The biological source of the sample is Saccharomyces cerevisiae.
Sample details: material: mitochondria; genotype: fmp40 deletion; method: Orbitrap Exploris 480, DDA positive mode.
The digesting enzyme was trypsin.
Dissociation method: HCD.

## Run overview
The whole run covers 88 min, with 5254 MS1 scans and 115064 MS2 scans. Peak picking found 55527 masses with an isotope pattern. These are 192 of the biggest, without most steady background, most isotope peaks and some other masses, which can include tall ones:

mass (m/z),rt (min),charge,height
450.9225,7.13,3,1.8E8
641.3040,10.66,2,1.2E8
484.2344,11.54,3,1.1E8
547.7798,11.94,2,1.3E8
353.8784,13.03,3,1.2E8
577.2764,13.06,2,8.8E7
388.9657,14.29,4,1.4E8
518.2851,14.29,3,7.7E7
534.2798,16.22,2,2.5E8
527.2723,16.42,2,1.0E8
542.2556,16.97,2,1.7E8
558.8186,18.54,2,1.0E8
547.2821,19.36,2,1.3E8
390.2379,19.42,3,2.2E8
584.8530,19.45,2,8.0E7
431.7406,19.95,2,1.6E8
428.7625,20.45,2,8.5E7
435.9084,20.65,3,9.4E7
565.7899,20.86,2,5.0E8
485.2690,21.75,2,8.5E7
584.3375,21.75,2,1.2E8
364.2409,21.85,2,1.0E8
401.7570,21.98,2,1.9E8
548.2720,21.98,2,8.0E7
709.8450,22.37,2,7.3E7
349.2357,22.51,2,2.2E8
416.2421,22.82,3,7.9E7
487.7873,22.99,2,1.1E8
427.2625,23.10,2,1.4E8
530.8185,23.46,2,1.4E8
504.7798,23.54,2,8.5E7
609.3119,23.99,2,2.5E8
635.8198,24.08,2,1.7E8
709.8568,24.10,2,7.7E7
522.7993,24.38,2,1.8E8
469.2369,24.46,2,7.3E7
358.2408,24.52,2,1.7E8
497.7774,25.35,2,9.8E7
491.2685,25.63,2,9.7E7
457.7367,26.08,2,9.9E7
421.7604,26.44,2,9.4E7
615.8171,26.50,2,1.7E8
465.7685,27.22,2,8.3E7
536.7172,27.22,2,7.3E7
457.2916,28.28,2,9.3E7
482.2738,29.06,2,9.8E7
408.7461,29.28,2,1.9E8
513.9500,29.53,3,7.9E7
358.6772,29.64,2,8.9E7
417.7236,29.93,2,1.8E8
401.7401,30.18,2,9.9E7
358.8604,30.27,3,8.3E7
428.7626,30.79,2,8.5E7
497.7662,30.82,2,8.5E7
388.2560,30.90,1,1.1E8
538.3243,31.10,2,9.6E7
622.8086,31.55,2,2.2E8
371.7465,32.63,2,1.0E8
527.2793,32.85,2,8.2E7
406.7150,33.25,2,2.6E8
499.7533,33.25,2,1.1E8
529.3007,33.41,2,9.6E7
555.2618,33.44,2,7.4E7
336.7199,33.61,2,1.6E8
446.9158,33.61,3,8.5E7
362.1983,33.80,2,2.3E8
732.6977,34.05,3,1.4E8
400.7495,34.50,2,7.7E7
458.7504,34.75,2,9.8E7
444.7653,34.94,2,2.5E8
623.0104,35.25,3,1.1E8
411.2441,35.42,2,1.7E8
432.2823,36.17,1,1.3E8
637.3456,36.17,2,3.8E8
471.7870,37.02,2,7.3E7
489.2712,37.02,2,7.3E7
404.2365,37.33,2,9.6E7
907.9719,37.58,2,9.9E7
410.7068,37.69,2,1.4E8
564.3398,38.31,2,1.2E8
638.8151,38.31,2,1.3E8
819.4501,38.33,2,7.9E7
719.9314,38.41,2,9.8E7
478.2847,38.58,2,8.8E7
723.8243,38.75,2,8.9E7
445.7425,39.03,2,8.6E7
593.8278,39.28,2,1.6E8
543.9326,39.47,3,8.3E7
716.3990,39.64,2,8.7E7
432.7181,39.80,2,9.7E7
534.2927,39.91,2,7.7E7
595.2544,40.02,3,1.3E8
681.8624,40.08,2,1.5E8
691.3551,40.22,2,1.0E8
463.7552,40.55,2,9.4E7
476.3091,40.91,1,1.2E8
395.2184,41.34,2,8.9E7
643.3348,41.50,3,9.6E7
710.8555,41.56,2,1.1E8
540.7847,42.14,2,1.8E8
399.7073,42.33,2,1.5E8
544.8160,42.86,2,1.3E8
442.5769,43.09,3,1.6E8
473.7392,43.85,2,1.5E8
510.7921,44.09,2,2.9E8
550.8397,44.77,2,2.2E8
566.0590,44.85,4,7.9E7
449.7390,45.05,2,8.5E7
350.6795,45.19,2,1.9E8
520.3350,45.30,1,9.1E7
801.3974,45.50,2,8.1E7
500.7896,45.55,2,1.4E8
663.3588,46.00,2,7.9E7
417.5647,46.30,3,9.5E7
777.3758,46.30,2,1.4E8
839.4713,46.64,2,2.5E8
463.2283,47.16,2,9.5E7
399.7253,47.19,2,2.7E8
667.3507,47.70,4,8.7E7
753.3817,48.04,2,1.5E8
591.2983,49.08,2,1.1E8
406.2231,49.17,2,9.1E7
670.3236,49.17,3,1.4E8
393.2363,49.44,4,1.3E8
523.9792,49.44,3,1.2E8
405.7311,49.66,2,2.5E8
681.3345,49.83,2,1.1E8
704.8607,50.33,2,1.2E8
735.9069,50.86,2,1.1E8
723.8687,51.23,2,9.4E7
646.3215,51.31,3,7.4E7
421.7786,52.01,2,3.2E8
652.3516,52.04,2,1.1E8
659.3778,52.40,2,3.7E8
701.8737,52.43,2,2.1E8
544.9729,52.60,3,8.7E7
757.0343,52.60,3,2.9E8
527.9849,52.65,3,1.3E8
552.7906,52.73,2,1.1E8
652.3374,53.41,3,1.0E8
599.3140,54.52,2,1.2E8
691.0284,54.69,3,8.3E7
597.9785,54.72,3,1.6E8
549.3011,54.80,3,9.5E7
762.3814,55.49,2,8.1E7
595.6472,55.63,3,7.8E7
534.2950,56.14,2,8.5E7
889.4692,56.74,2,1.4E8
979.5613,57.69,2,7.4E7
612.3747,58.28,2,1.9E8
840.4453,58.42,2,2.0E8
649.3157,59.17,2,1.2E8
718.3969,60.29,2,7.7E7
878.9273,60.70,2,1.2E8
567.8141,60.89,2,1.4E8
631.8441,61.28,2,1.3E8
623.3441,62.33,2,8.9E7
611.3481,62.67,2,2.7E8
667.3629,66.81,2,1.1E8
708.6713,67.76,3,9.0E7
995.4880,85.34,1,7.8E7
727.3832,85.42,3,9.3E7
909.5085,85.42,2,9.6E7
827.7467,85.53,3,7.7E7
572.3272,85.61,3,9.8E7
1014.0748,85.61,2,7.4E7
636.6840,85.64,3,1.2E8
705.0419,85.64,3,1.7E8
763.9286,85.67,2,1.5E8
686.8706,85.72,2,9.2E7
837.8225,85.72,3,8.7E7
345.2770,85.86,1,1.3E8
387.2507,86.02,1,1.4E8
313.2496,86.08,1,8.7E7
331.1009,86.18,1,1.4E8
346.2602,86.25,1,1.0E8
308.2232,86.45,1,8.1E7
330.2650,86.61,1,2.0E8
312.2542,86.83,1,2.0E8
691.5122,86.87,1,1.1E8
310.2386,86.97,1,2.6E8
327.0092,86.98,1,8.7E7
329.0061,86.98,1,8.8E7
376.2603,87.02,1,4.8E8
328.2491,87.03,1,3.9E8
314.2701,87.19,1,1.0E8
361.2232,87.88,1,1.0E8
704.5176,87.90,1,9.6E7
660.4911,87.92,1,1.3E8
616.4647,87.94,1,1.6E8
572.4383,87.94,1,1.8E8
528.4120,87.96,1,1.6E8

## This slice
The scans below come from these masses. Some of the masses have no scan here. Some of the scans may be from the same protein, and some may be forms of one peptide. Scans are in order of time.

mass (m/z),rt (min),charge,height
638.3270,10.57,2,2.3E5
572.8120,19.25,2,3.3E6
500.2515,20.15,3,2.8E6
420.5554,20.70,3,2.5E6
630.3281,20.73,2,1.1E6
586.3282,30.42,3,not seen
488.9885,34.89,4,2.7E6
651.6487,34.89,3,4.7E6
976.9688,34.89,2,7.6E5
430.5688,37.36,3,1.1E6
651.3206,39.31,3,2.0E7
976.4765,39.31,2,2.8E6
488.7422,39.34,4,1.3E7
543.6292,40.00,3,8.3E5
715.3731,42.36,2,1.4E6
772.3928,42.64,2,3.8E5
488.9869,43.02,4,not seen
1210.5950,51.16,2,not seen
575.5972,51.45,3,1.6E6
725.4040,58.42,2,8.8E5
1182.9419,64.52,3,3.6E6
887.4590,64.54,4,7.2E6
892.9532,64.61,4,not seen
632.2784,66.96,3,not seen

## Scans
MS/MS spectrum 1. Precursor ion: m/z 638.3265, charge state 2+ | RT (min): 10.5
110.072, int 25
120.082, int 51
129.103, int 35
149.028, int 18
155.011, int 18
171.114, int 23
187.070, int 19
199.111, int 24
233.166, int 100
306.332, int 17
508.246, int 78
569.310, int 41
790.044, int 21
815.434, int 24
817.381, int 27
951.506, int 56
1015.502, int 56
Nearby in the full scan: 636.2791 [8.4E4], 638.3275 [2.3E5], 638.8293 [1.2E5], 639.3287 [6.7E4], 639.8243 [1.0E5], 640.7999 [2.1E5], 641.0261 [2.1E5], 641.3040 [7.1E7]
Annotated peaks: 233.166 a2; 508.246 y9^2; 1015.502 y9; 120.082 F immonium; 569.310 y5; 129.103 y1-H2O; 817.381 y7; 110.072 H immonium
Likeliest peptide: FIPTTM[Oxidation]PSHTK (strong)

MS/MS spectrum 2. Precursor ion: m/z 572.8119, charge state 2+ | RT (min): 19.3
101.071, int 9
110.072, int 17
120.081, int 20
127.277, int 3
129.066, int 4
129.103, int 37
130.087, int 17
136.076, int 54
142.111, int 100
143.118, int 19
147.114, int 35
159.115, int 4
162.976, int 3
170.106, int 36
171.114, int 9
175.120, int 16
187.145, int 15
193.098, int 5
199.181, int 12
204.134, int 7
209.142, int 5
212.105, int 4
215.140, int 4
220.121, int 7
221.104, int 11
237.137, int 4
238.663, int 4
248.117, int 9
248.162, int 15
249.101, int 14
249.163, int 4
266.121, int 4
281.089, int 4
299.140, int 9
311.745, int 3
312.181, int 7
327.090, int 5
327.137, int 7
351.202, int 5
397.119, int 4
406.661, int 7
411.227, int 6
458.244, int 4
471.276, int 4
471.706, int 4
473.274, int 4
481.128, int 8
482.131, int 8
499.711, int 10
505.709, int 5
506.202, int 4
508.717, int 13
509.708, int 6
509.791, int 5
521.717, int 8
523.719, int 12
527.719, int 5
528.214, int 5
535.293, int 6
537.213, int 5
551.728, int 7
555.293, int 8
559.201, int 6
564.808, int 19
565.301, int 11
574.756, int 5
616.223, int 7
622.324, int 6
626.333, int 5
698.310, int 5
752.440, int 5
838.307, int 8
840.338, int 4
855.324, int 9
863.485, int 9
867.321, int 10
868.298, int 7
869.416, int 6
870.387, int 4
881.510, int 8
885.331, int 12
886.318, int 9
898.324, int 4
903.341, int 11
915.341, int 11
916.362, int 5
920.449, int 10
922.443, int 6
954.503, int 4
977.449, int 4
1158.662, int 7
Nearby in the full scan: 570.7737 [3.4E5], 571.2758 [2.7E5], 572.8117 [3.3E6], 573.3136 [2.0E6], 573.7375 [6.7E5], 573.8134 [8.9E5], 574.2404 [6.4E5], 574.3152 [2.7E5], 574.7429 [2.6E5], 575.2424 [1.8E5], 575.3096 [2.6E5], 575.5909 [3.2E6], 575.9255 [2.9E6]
Annotated peaks: no ion series assigned
Likeliest peptide: none found

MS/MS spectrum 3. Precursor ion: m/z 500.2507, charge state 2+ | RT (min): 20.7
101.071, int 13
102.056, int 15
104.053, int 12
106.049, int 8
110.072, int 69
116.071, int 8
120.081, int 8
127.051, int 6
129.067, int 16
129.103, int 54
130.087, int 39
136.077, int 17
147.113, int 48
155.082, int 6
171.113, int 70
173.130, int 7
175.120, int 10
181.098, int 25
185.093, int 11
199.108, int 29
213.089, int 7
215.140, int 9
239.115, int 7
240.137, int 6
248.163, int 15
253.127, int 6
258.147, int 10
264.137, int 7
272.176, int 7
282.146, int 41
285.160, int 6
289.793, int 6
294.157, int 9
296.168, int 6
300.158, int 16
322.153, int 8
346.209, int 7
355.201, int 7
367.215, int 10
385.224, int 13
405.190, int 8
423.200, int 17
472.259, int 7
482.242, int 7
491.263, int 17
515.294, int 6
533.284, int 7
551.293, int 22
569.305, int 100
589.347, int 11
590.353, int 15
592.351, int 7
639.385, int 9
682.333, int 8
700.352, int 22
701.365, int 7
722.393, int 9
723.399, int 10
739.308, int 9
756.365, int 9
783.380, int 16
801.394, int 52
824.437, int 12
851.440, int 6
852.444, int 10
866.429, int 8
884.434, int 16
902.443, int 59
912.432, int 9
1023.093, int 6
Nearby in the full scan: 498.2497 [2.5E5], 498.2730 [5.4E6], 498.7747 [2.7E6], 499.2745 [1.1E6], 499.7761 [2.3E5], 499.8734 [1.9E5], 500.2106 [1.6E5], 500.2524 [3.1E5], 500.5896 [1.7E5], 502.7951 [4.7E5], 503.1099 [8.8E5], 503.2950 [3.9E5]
Annotated peaks: 569.305 y5; 171.113 a2; 110.072 H immonium; 902.443 y8; 129.103 y1-H2O; 801.394 y7; 147.113 y1; 282.146 b3-H2O; 130.087 y1-NH3; 199.108 b2; 181.098 b2-H2O; 551.293 y5-H2O; 700.352 y6; 423.200 internal PSHT; 783.380 y7-H2O; 300.158 b3; 884.434 y8-H2O; 248.163 y2; 385.224 y3; 104.053 M immonium; 185.093 internal PS; 367.215 y3-H2O; 322.153 internal PSH; 682.333 y6-H2O; 239.115 internal HT; 472.259 y4; 285.160 y5^2
Likeliest peptide: PTTMPSHTK (very strong)

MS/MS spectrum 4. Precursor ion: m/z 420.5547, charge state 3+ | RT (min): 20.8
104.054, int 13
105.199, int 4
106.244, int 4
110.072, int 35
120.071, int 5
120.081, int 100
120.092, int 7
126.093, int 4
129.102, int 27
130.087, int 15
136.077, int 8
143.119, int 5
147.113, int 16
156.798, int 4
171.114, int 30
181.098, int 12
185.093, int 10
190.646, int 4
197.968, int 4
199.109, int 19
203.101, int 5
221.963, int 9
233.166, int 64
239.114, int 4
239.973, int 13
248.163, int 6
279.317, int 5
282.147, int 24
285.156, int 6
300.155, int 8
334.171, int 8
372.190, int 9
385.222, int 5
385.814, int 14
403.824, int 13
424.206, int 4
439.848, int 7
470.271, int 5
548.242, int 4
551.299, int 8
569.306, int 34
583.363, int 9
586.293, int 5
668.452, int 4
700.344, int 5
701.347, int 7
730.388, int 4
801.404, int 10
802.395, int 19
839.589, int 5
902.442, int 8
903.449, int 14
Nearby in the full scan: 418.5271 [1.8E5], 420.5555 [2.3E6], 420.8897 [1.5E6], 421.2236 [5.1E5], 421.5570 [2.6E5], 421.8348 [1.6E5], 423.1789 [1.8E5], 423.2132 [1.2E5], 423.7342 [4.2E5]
Relative to scan 3, this peptide measures about 260.16 Da heavier. Recurring here: scan 3's y1, y2, y3, y5, y5^2, y6, y7 and y8.
Annotated peaks: 120.081 F immonium; 233.166 a2; 110.072 H immonium; 569.306 y5; 171.114 internal PT-CO; 129.102 y1-H2O; 282.147 internal PTT-H2O; 199.109 internal PT; 147.113 y1; 130.087 y1-NH3; 104.054 M immonium; 181.098 internal PT-H2O; 801.404 y7; 185.093 internal PS; 551.299 y5-H2O; 902.442 y8; 300.155 internal PTT; 248.163 y2; 285.156 y5^2; 700.344 y6; 203.101 internal TT; 385.222 y3; 239.114 internal HT
Likeliest peptide: FIPTTMPSHTK (very strong)

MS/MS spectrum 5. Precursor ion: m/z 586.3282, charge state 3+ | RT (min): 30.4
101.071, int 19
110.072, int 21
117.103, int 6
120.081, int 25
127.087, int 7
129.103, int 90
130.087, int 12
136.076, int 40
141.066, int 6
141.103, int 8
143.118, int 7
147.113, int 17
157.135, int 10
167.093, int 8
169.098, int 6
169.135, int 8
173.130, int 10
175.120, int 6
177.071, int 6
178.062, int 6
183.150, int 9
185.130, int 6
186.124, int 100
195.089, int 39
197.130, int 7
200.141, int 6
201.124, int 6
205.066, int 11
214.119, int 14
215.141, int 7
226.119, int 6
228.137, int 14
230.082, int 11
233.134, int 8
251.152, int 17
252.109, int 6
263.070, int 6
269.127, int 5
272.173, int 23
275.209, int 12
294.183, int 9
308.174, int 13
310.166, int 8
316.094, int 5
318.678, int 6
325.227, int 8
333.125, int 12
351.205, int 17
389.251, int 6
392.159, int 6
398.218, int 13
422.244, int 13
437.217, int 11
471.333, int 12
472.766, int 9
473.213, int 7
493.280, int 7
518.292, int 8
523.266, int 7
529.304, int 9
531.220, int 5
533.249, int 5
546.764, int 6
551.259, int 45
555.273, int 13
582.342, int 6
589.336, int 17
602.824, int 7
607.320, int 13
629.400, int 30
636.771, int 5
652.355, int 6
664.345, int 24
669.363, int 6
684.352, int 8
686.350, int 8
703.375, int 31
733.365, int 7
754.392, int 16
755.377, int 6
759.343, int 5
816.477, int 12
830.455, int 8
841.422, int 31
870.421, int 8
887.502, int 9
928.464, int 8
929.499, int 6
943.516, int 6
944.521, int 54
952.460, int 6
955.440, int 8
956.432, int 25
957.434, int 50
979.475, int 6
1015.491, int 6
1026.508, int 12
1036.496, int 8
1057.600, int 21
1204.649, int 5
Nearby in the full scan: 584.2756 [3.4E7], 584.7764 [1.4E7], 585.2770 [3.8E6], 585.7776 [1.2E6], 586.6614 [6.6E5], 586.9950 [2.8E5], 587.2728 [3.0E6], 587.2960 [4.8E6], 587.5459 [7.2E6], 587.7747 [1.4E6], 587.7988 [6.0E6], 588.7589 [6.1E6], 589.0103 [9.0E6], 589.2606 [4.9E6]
Annotated peaks: 129.103 y1-H2O; 629.400 y6; 120.081 F immonium; 110.072 H immonium; 251.152 b2; 147.113 y1; 398.218 b3; 130.087 y1-NH3; 471.333 y4; 275.209 y2; 928.464 b9; 582.342 b5; 1015.491 b10; 669.363 b6
Likeliest peptide: LHFLASSGDSISAPVKK (strong)

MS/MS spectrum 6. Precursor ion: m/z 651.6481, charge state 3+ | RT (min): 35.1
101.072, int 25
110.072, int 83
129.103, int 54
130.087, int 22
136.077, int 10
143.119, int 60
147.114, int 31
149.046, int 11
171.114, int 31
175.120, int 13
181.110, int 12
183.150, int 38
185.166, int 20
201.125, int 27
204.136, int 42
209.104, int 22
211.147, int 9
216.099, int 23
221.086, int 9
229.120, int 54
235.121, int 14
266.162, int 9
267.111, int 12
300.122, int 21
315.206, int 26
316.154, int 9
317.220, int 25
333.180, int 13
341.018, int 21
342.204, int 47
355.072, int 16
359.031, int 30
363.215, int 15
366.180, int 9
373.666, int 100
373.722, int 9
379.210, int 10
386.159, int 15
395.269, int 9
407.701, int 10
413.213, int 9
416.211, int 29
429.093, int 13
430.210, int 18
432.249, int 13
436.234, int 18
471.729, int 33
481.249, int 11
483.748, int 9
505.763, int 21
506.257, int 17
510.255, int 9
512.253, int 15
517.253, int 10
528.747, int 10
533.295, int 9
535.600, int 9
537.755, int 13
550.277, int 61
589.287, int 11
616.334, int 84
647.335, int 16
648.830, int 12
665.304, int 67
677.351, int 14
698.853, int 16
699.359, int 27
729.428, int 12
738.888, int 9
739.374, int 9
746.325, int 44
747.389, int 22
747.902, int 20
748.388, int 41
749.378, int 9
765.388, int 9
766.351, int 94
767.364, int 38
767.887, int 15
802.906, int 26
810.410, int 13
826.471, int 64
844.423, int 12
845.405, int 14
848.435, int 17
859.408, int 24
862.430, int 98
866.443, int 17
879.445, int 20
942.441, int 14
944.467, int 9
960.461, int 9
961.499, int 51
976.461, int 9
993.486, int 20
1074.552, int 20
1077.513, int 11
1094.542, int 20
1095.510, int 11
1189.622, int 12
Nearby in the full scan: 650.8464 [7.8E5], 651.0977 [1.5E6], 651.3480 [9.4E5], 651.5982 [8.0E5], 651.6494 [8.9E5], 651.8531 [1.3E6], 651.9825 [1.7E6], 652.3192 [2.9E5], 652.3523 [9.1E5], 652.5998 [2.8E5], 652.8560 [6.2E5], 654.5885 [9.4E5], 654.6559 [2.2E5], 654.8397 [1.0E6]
Annotated peaks: 373.666 b6^2; 766.351 y7; 110.072 H immonium; 665.304 y6; 550.277 y5; 746.325 b6; 471.729 b8-H2O^2; 859.408 b7; 993.486 y9; 879.445 y8; 1094.542 y10; 436.234 y4; 430.210 b7^2; 386.159 b3-H2O; 942.441 b8-H2O; 537.755 b9^2; 175.120 y1; 267.111 b2; 1077.513 y10-NH3; 528.747 b9-H2O^2; 517.253 b4; 976.461 y9-NH3; 316.154 b5^2; 960.461 b8
Likeliest peptide: HEHLNDITNLTN[Deamidated]NFGGR (very strong)

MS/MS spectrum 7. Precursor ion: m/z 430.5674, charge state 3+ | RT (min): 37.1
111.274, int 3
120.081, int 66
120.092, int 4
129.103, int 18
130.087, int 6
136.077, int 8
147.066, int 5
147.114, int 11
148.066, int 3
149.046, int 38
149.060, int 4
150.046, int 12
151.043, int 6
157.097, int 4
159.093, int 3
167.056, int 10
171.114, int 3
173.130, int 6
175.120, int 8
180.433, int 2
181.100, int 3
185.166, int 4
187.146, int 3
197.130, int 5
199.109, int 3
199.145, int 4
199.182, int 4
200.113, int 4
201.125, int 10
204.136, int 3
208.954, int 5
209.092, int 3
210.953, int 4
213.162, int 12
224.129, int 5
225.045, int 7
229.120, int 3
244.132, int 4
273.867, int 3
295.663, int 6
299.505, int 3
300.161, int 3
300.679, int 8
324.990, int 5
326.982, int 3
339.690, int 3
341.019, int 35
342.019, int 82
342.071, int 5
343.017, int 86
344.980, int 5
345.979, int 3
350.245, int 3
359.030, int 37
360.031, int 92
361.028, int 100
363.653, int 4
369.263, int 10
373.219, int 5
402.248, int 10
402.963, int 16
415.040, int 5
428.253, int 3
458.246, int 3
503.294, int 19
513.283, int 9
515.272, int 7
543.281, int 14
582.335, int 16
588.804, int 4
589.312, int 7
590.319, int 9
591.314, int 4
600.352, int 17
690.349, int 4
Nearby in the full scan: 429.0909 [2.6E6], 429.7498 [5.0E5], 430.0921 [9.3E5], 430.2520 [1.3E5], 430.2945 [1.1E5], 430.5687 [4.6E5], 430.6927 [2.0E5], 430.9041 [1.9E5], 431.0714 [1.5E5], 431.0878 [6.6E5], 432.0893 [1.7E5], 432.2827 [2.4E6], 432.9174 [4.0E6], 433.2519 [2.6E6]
Annotated peaks: 120.081 F immonium; 503.294 y4; 600.352 y5; 582.335 y5-H2O; 543.281 b5; 402.248 y3; 175.120 y1; 300.679 y5^2; 515.272 y9-NH3^2; 690.349 b6; 244.132 b2; 458.246 y8-H2O^2; 428.253 b4
Likeliest peptide: KDIADFPTLNR (very strong)

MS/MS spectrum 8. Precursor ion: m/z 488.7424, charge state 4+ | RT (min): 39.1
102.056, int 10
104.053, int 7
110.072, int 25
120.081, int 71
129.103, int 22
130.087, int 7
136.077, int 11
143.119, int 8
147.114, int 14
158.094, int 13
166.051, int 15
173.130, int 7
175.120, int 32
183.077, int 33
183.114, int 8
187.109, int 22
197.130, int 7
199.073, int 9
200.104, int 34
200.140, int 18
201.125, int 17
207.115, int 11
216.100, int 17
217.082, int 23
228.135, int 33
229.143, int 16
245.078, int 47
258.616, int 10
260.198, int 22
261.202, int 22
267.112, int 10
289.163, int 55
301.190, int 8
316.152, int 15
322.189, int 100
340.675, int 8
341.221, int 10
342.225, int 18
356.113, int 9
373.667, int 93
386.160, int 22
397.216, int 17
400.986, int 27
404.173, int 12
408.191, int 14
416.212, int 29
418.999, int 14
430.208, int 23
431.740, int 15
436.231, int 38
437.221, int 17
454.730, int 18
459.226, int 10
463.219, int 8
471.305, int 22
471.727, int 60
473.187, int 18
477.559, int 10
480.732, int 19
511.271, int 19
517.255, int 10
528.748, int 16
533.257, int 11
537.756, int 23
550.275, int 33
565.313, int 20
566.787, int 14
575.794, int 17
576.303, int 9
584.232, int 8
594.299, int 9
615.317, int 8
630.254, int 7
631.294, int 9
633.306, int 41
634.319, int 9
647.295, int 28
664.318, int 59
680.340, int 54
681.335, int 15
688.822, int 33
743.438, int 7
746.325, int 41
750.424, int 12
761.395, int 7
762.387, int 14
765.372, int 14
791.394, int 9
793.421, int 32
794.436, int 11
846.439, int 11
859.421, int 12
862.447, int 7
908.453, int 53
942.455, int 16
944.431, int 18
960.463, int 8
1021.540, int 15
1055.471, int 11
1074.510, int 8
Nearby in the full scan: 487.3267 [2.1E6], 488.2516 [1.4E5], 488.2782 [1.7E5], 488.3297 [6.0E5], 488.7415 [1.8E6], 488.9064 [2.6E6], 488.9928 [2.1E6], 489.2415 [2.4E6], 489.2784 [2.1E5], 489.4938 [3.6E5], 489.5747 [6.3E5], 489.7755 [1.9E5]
Relative to scan 6, the neutral mass is about 0.98 Da lighter. Shared peaks include scan 6's b6^2, b7, b7^2, b8, b9^2, y1, y4 and y5. Shifted by that mass: that scan's y6 to 664.318, y7 to 765.372.
Annotated peaks: 373.667 b6^2; 120.081 F immonium; 471.727 b8-H2O^2; 664.318 y6; 289.163 y3; 746.325 b6; 436.231 y4; 550.275 y5; 175.120 y1; 647.295 y6-NH3; 110.072 H immonium; 430.208 b7^2; 537.756 b9^2; 386.160 b3-H2O; 480.732 b8^2; 528.748 b9-H2O^2; 942.455 b8-H2O; 316.152 b5^2; 765.372 y7; 158.094 y1-NH3; 859.421 b7; 404.173 b3; 533.257 y5-NH3; 267.112 b2; 102.056 E immonium; 517.255 b4; 594.299 b10^2; 631.294 b5; 960.463 b8; 1074.510 b9
Likeliest peptide: HEHLNDITNLTNNFGGR (very strong)
Likely also present: AQDELDIDKDFR/3 at m/z 488.91, with 200.104 b2; 322.189 y2; 565.313 y4; 680.340 y5; 793.421 y6; 908.453 y7; 1021.540 y8

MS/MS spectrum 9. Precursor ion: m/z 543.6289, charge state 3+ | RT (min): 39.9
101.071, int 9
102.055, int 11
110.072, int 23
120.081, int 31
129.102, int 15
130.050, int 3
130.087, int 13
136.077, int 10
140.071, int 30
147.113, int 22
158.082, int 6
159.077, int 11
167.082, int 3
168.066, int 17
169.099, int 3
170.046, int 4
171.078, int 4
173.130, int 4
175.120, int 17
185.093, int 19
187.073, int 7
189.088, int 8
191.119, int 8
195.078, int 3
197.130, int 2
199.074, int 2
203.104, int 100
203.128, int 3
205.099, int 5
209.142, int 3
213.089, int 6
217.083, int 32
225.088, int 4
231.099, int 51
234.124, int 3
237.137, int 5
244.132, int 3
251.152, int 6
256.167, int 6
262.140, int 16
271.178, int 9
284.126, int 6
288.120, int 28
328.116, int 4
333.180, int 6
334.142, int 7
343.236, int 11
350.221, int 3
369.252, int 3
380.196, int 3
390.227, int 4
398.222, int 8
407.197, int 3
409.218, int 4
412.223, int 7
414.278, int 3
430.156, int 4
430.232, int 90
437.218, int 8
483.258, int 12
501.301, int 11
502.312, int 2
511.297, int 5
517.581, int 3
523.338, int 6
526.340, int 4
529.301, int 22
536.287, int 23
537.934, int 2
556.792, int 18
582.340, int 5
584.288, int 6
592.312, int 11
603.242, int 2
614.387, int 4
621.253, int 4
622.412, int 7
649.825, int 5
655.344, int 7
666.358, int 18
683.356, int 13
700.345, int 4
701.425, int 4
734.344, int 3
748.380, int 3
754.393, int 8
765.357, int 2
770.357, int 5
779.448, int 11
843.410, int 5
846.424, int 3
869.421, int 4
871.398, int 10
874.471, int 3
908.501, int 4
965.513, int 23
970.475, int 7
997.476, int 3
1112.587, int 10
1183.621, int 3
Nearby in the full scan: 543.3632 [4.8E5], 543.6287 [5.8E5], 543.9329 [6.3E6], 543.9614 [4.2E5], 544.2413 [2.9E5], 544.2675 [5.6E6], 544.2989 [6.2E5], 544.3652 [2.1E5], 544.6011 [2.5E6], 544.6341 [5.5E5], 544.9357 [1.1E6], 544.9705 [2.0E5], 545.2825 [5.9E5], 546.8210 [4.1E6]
Against scan 5, this peptide measures about 128.10 Da lighter. Recurring here: scan 5's b2, b3, b5 and y1. Moved by the same mass: scan 5's y4 to 343.236 (y3 here), y6 to 501.301 (y5 here).
Annotated peaks: 120.081 F immonium; 110.072 H immonium; 147.113 y1; 129.102 y1-H2O; 130.087 y1-NH3; 683.356 b14-H2O^2; 343.236 y3; 501.301 y5; 398.222 b3; 251.152 b2; 582.340 b5; 511.297 b4; 614.387 y6; 701.425 y7; 997.476 b10-H2O; 414.278 y4
Likeliest peptide: LHFLASSGDSISAPVK (very strong)
Likely also present: TETDAFGEIHVPADK/3 at m/z 543.93, with 231.099 b2; 262.140 y2; 333.180 y3; 430.232 y4; 529.301 y5; 666.358 y6; 779.448 y7; 965.513 y9; 1183.621 y11

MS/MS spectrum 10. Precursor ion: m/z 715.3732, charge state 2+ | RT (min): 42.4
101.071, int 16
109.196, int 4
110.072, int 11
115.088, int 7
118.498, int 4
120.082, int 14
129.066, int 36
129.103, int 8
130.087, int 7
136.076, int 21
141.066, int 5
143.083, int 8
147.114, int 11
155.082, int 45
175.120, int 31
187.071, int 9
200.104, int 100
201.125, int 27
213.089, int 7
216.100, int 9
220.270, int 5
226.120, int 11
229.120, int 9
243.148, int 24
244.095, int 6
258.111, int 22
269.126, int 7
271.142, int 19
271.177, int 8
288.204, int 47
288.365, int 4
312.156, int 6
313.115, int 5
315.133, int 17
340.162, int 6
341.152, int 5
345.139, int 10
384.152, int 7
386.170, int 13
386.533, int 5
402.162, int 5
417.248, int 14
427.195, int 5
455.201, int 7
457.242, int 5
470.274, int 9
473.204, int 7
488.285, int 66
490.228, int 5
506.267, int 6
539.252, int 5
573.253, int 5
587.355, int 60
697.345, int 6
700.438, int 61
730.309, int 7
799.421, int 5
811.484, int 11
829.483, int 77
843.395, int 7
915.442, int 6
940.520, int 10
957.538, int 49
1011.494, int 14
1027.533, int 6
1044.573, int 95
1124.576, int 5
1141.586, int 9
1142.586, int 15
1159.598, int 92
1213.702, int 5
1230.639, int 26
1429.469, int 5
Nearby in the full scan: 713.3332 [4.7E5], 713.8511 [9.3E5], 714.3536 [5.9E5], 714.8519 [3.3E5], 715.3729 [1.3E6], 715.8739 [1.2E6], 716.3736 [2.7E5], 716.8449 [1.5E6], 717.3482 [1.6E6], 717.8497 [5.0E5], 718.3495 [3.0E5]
Annotated peaks: 200.104 b3; 1044.573 y9; 1159.598 y10; 829.483 y7; 488.285 y4; 700.438 y6; 587.355 y5; 957.538 y8; 288.204 y2; 129.066 b2; 175.120 y1; 1230.639 y11; 243.148 a4; 258.111 internal QE; 271.142 b4; 315.133 internal GAAD; 101.071 a2; 1142.586 y10-NH3; 417.248 y3; 386.170 b5; 940.520 y8-NH3; 345.139 internal SQE; 216.100 internal SQ; 470.274 y4-H2O; 187.071 internal AD; 1141.586 y10-H2O; 271.177 y2-NH3; 143.083 internal AA; 730.309 b8; 115.088 internal AA-CO; 473.204 b6; 843.395 b9; 402.162 internal ADSQ
Likeliest peptide: AGAADSQELVAEIR (very strong)

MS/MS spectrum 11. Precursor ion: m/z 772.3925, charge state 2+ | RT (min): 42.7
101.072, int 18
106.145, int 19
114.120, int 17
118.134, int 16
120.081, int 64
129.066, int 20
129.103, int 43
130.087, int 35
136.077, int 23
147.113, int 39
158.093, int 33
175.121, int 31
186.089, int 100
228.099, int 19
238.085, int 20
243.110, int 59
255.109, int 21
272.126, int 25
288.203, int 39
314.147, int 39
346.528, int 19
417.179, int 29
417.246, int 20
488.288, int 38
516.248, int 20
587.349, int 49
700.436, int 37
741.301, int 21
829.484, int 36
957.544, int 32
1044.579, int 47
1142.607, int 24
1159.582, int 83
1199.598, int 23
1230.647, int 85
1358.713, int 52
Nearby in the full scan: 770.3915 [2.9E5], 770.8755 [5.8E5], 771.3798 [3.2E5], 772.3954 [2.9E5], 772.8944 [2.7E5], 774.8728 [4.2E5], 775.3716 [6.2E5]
Against scan 10, the neutral mass is about 114.04 Da heavier. Shared peaks include that scan's y4, y5, y6, y7, y8, y9, y10 and y11. Shifted by that mass: scan 10's b2 to 243.110 (b3 here), b3 to 314.147 (b4 here).
Annotated peaks: 186.089 b2; 1230.647 y11; 1159.582 y10; 243.110 b3; 1358.713 y13; 587.349 y5; 1044.579 y9; 314.147 b4; 288.203 y2; 488.288 y4; 700.436 y6; 829.484 y7; 158.093 a2; 957.544 y8; 175.121 y1; 129.066 internal AG; 417.246 y3; 101.072 Q immonium
Likeliest peptide: NAGAADSQELVAEIR (very strong)

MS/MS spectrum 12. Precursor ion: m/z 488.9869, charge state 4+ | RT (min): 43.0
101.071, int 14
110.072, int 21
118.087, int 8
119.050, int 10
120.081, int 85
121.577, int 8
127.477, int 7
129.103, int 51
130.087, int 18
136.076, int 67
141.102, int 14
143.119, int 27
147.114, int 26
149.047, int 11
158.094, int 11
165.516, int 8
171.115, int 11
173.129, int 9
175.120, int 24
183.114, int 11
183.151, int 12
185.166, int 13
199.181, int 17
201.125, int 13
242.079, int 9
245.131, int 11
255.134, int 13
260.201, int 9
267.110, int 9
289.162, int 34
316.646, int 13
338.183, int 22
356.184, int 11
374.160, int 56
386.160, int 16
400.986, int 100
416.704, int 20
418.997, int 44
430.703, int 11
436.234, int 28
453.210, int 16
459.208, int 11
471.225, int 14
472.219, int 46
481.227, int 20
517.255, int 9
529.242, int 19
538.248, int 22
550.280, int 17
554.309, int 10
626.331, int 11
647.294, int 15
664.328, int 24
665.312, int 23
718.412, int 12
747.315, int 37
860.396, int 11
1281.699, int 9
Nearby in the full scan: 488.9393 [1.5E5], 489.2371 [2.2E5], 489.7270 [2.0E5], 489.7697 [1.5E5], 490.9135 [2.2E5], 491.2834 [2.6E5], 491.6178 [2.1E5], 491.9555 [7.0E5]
Same neutral mass as scan 6, in a different charge state, but 8 min later. A modification may sit on another residue here, which would move the fragments between the two sites. The peaks in common include scan 6's b2, b4, y1, y4 and y5.
Annotated peaks: 120.081 F immonium; 374.160 b6^2; 472.219 b8-H2O^2; 747.315 b6; 289.162 y3; 436.234 y4; 664.328 y6; 175.120 y1; 538.248 b9^2; 110.072 H immonium; 481.227 b8^2; 529.242 b9-H2O^2; 550.280 y5; 386.160 b3-H2O; 647.294 y6-NH3; 316.646 b5^2; 860.396 b7; 430.703 b7^2; 158.094 y1-NH3; 267.110 b2; 517.255 b4
Likeliest peptide: HEHLN[Deamidated]DITNLTNNFGGR (very strong)

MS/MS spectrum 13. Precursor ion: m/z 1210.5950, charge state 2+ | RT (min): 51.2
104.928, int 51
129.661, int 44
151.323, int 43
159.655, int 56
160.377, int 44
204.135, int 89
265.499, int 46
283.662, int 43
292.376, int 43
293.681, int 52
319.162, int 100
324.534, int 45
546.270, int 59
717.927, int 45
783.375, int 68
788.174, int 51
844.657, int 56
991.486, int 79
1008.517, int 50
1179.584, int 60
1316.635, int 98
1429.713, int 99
Annotated peaks: no ion series assigned
Likeliest peptide: no peptide assigned

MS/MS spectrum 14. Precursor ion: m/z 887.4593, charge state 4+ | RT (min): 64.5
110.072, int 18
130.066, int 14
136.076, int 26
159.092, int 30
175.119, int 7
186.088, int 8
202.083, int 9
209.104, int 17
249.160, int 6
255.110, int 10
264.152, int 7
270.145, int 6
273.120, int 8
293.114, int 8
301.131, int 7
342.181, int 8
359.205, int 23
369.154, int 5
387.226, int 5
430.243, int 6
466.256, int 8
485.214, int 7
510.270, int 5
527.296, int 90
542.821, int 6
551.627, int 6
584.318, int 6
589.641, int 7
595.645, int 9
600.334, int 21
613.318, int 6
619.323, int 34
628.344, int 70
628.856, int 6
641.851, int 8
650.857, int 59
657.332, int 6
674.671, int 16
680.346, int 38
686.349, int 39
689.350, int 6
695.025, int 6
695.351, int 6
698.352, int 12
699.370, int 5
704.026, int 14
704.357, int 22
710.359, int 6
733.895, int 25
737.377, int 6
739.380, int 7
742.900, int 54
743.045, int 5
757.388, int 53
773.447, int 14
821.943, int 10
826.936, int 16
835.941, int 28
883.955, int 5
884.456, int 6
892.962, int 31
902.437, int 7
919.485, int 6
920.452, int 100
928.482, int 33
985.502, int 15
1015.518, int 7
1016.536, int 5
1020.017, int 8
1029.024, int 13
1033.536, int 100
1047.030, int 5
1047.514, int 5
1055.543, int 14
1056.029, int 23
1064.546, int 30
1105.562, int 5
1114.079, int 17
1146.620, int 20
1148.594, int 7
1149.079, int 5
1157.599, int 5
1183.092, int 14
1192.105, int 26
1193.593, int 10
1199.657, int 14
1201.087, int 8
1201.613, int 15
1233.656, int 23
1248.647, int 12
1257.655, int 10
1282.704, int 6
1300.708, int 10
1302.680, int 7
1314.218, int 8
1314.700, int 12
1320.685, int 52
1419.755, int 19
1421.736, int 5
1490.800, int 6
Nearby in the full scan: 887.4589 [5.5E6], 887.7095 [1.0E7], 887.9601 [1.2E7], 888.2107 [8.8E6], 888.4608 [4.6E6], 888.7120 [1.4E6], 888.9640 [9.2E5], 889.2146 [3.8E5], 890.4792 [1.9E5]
Annotated peaks: 920.452 y8; 1033.536 y9; 527.296 y5; 628.344 y6; 650.857 b12^2; 742.900 b14^2; 757.388 y7; 1320.685 y12; 686.349 b19^3; 619.323 b17^3; 928.482 b17^2; 892.962 b16^2; 159.092 W immonium; 1064.546 b20^2; 835.941 b15^2; 136.076 Y immonium; 1192.105 b23-H2O^2; 733.895 b14-H2O^2; 359.205 y3; 1056.029 b20-NH3^2; 1233.656 y11; 600.334 b11^2; 1146.620 y10; 1419.755 y13; 110.072 H immonium; 209.104 b2; 1114.079 b21^2; 826.936 b15-H2O^2; 985.502 b18^2; 1199.657 b11; 773.447 b7; 1029.024 b19^2; 1248.647 b24-H2O^2; 255.110 internal ANS-H2O; 1257.655 b24^2; 1300.708 b12; 595.645 b16^3; 202.083 internal NS; 293.114 internal YE; 1020.017 b19-H2O^2; 641.851 b12-H2O^2; 342.181 y3-NH3; 273.120 internal ANS; 186.088 internal NA; 466.256 b4; 175.119 y1; 902.437 y8-H2O; 739.380 y7-H2O; 485.214 internal PSWN; 264.152 y5^2; 301.131 internal WN; 1015.518 y9-H2O; 1302.680 y12-H2O; 542.821 b10^2; 270.145 internal TPA; 884.456 b16-NH3^2; 430.243 y4; 1282.704 b12-H2O; 1490.800 y14; 657.332 b18^3; 387.226 b7^2; 510.270 y5-NH3; 1105.562 b21-NH3^2; 1149.079 b22-NH3^2; 1157.599 b22^2; 883.955 b16-H2O^2; 743.045 b21^3
Likeliest peptide: HATRPPLPTLDTPSWNANSAVSSIIYETPAPSR (very strong)

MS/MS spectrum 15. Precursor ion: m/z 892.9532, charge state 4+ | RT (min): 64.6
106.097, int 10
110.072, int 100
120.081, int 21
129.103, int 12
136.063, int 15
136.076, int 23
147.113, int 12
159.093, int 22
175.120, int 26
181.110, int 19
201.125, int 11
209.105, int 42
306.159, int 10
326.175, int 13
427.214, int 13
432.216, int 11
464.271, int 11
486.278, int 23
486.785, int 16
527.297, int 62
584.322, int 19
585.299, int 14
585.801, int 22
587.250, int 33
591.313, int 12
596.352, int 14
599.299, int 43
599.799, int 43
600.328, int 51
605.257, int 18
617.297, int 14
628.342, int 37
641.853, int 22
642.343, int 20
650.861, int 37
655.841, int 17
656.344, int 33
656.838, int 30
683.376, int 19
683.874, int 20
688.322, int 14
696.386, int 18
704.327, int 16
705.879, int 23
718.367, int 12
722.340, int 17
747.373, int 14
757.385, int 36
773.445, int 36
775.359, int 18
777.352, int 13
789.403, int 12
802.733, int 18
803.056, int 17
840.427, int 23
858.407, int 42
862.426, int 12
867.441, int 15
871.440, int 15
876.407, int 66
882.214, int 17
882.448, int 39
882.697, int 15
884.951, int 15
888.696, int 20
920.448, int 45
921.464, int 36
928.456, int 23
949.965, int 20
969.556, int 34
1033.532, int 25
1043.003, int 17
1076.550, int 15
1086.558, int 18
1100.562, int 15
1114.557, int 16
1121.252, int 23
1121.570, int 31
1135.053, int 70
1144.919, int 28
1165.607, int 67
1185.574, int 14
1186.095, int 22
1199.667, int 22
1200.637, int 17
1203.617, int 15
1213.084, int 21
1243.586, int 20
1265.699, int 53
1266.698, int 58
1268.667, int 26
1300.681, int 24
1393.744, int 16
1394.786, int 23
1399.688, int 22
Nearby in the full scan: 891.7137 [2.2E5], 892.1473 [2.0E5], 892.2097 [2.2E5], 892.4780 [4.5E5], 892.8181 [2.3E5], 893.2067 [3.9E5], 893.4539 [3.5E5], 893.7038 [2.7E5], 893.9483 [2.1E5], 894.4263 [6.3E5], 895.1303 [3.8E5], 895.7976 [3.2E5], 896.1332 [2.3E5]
Annotated peaks: no ion series assigned
Likeliest peptide: no reliable match

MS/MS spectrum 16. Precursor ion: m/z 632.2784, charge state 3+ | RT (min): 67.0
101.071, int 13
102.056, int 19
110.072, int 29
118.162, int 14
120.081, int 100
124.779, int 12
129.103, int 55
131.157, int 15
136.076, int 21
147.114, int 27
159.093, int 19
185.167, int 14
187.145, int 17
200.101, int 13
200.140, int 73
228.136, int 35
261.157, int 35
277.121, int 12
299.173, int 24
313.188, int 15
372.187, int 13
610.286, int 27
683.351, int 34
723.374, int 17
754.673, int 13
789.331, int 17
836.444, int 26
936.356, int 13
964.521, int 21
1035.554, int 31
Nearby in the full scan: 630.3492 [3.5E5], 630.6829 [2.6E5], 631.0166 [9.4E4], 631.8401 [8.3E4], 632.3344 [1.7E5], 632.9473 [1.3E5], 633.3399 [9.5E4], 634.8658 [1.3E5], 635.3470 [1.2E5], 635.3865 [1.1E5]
Annotated peaks: 120.081 F immonium; 129.103 y1-H2O; 261.157 y2; 683.351 y5; 110.072 H immonium; 147.114 y1; 102.056 E immonium; 789.331 b6; 372.187 y3-NH3; 936.356 b7; 101.071 Q immonium
Likeliest peptide: M[Oxidation]EFHLDM[Oxidation]FEFFQNK (strong)

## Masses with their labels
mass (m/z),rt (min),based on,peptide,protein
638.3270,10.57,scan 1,FIPTTM[Oxidation]PSHTK,MGR1
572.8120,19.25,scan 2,unknown,-
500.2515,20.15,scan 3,PTTMPSHTK,MGR1
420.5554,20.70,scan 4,FIPTTMPSHTK,MGR1
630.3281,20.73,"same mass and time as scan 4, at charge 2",FIPTTMPSHTK,MGR1
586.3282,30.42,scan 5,LHFLASSGDSISAPVKK,MGR1
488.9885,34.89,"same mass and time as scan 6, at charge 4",HEHLNDITNLTN[Deamidated]NFGGR,ILV6
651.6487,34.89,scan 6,HEHLNDITNLTN[Deamidated]NFGGR,ILV6
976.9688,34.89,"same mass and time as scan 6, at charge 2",HEHLNDITNLTN[Deamidated]NFGGR,ILV6
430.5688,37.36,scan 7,KDIADFPTLNR,MGR1
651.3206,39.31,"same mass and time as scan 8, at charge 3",HEHLNDITNLTNNFGGR,ILV6
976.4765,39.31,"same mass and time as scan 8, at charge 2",HEHLNDITNLTNNFGGR,ILV6
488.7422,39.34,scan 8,HEHLNDITNLTNNFGGR,ILV6
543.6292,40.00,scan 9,LHFLASSGDSISAPVK,MGR1
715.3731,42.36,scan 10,AGAADSQELVAEIR,ILV6
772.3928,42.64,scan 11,NAGAADSQELVAEIR,ILV6
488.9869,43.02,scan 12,HEHLN[Deamidated]DITNLTNNFGGR,ILV6
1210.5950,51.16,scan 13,unknown,-
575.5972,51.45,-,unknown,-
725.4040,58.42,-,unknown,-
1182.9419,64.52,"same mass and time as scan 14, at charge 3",HATRPPLPTLDTPSWNANSAVSSIIYETPAPSR,ILV6
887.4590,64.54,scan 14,HATRPPLPTLDTPSWNANSAVSSIIYETPAPSR,ILV6
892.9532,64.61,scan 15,unknown,-
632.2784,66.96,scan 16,M[Oxidation]EFHLDM[Oxidation]FEFFQNK,MGR1

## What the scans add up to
- Scans 1, 3, 4, 5, 7, 9 and 16: 6 peptides of Mitochondrial inner membrane i-AAA protease supercomplex subunit MGR1 (MGR1, P25573). These scans cover residues 114-124, 265-278, 321-337 and 384-394 of its 417 residues.
- Scans 6, 8, 10, 11, 12 and 14: 4 peptides of Acetolactate synthase small subunit, mitochondrial (ILV6, P25605). These scans cover residues 40-72, 186-200 and 219-235 of its 309 residues.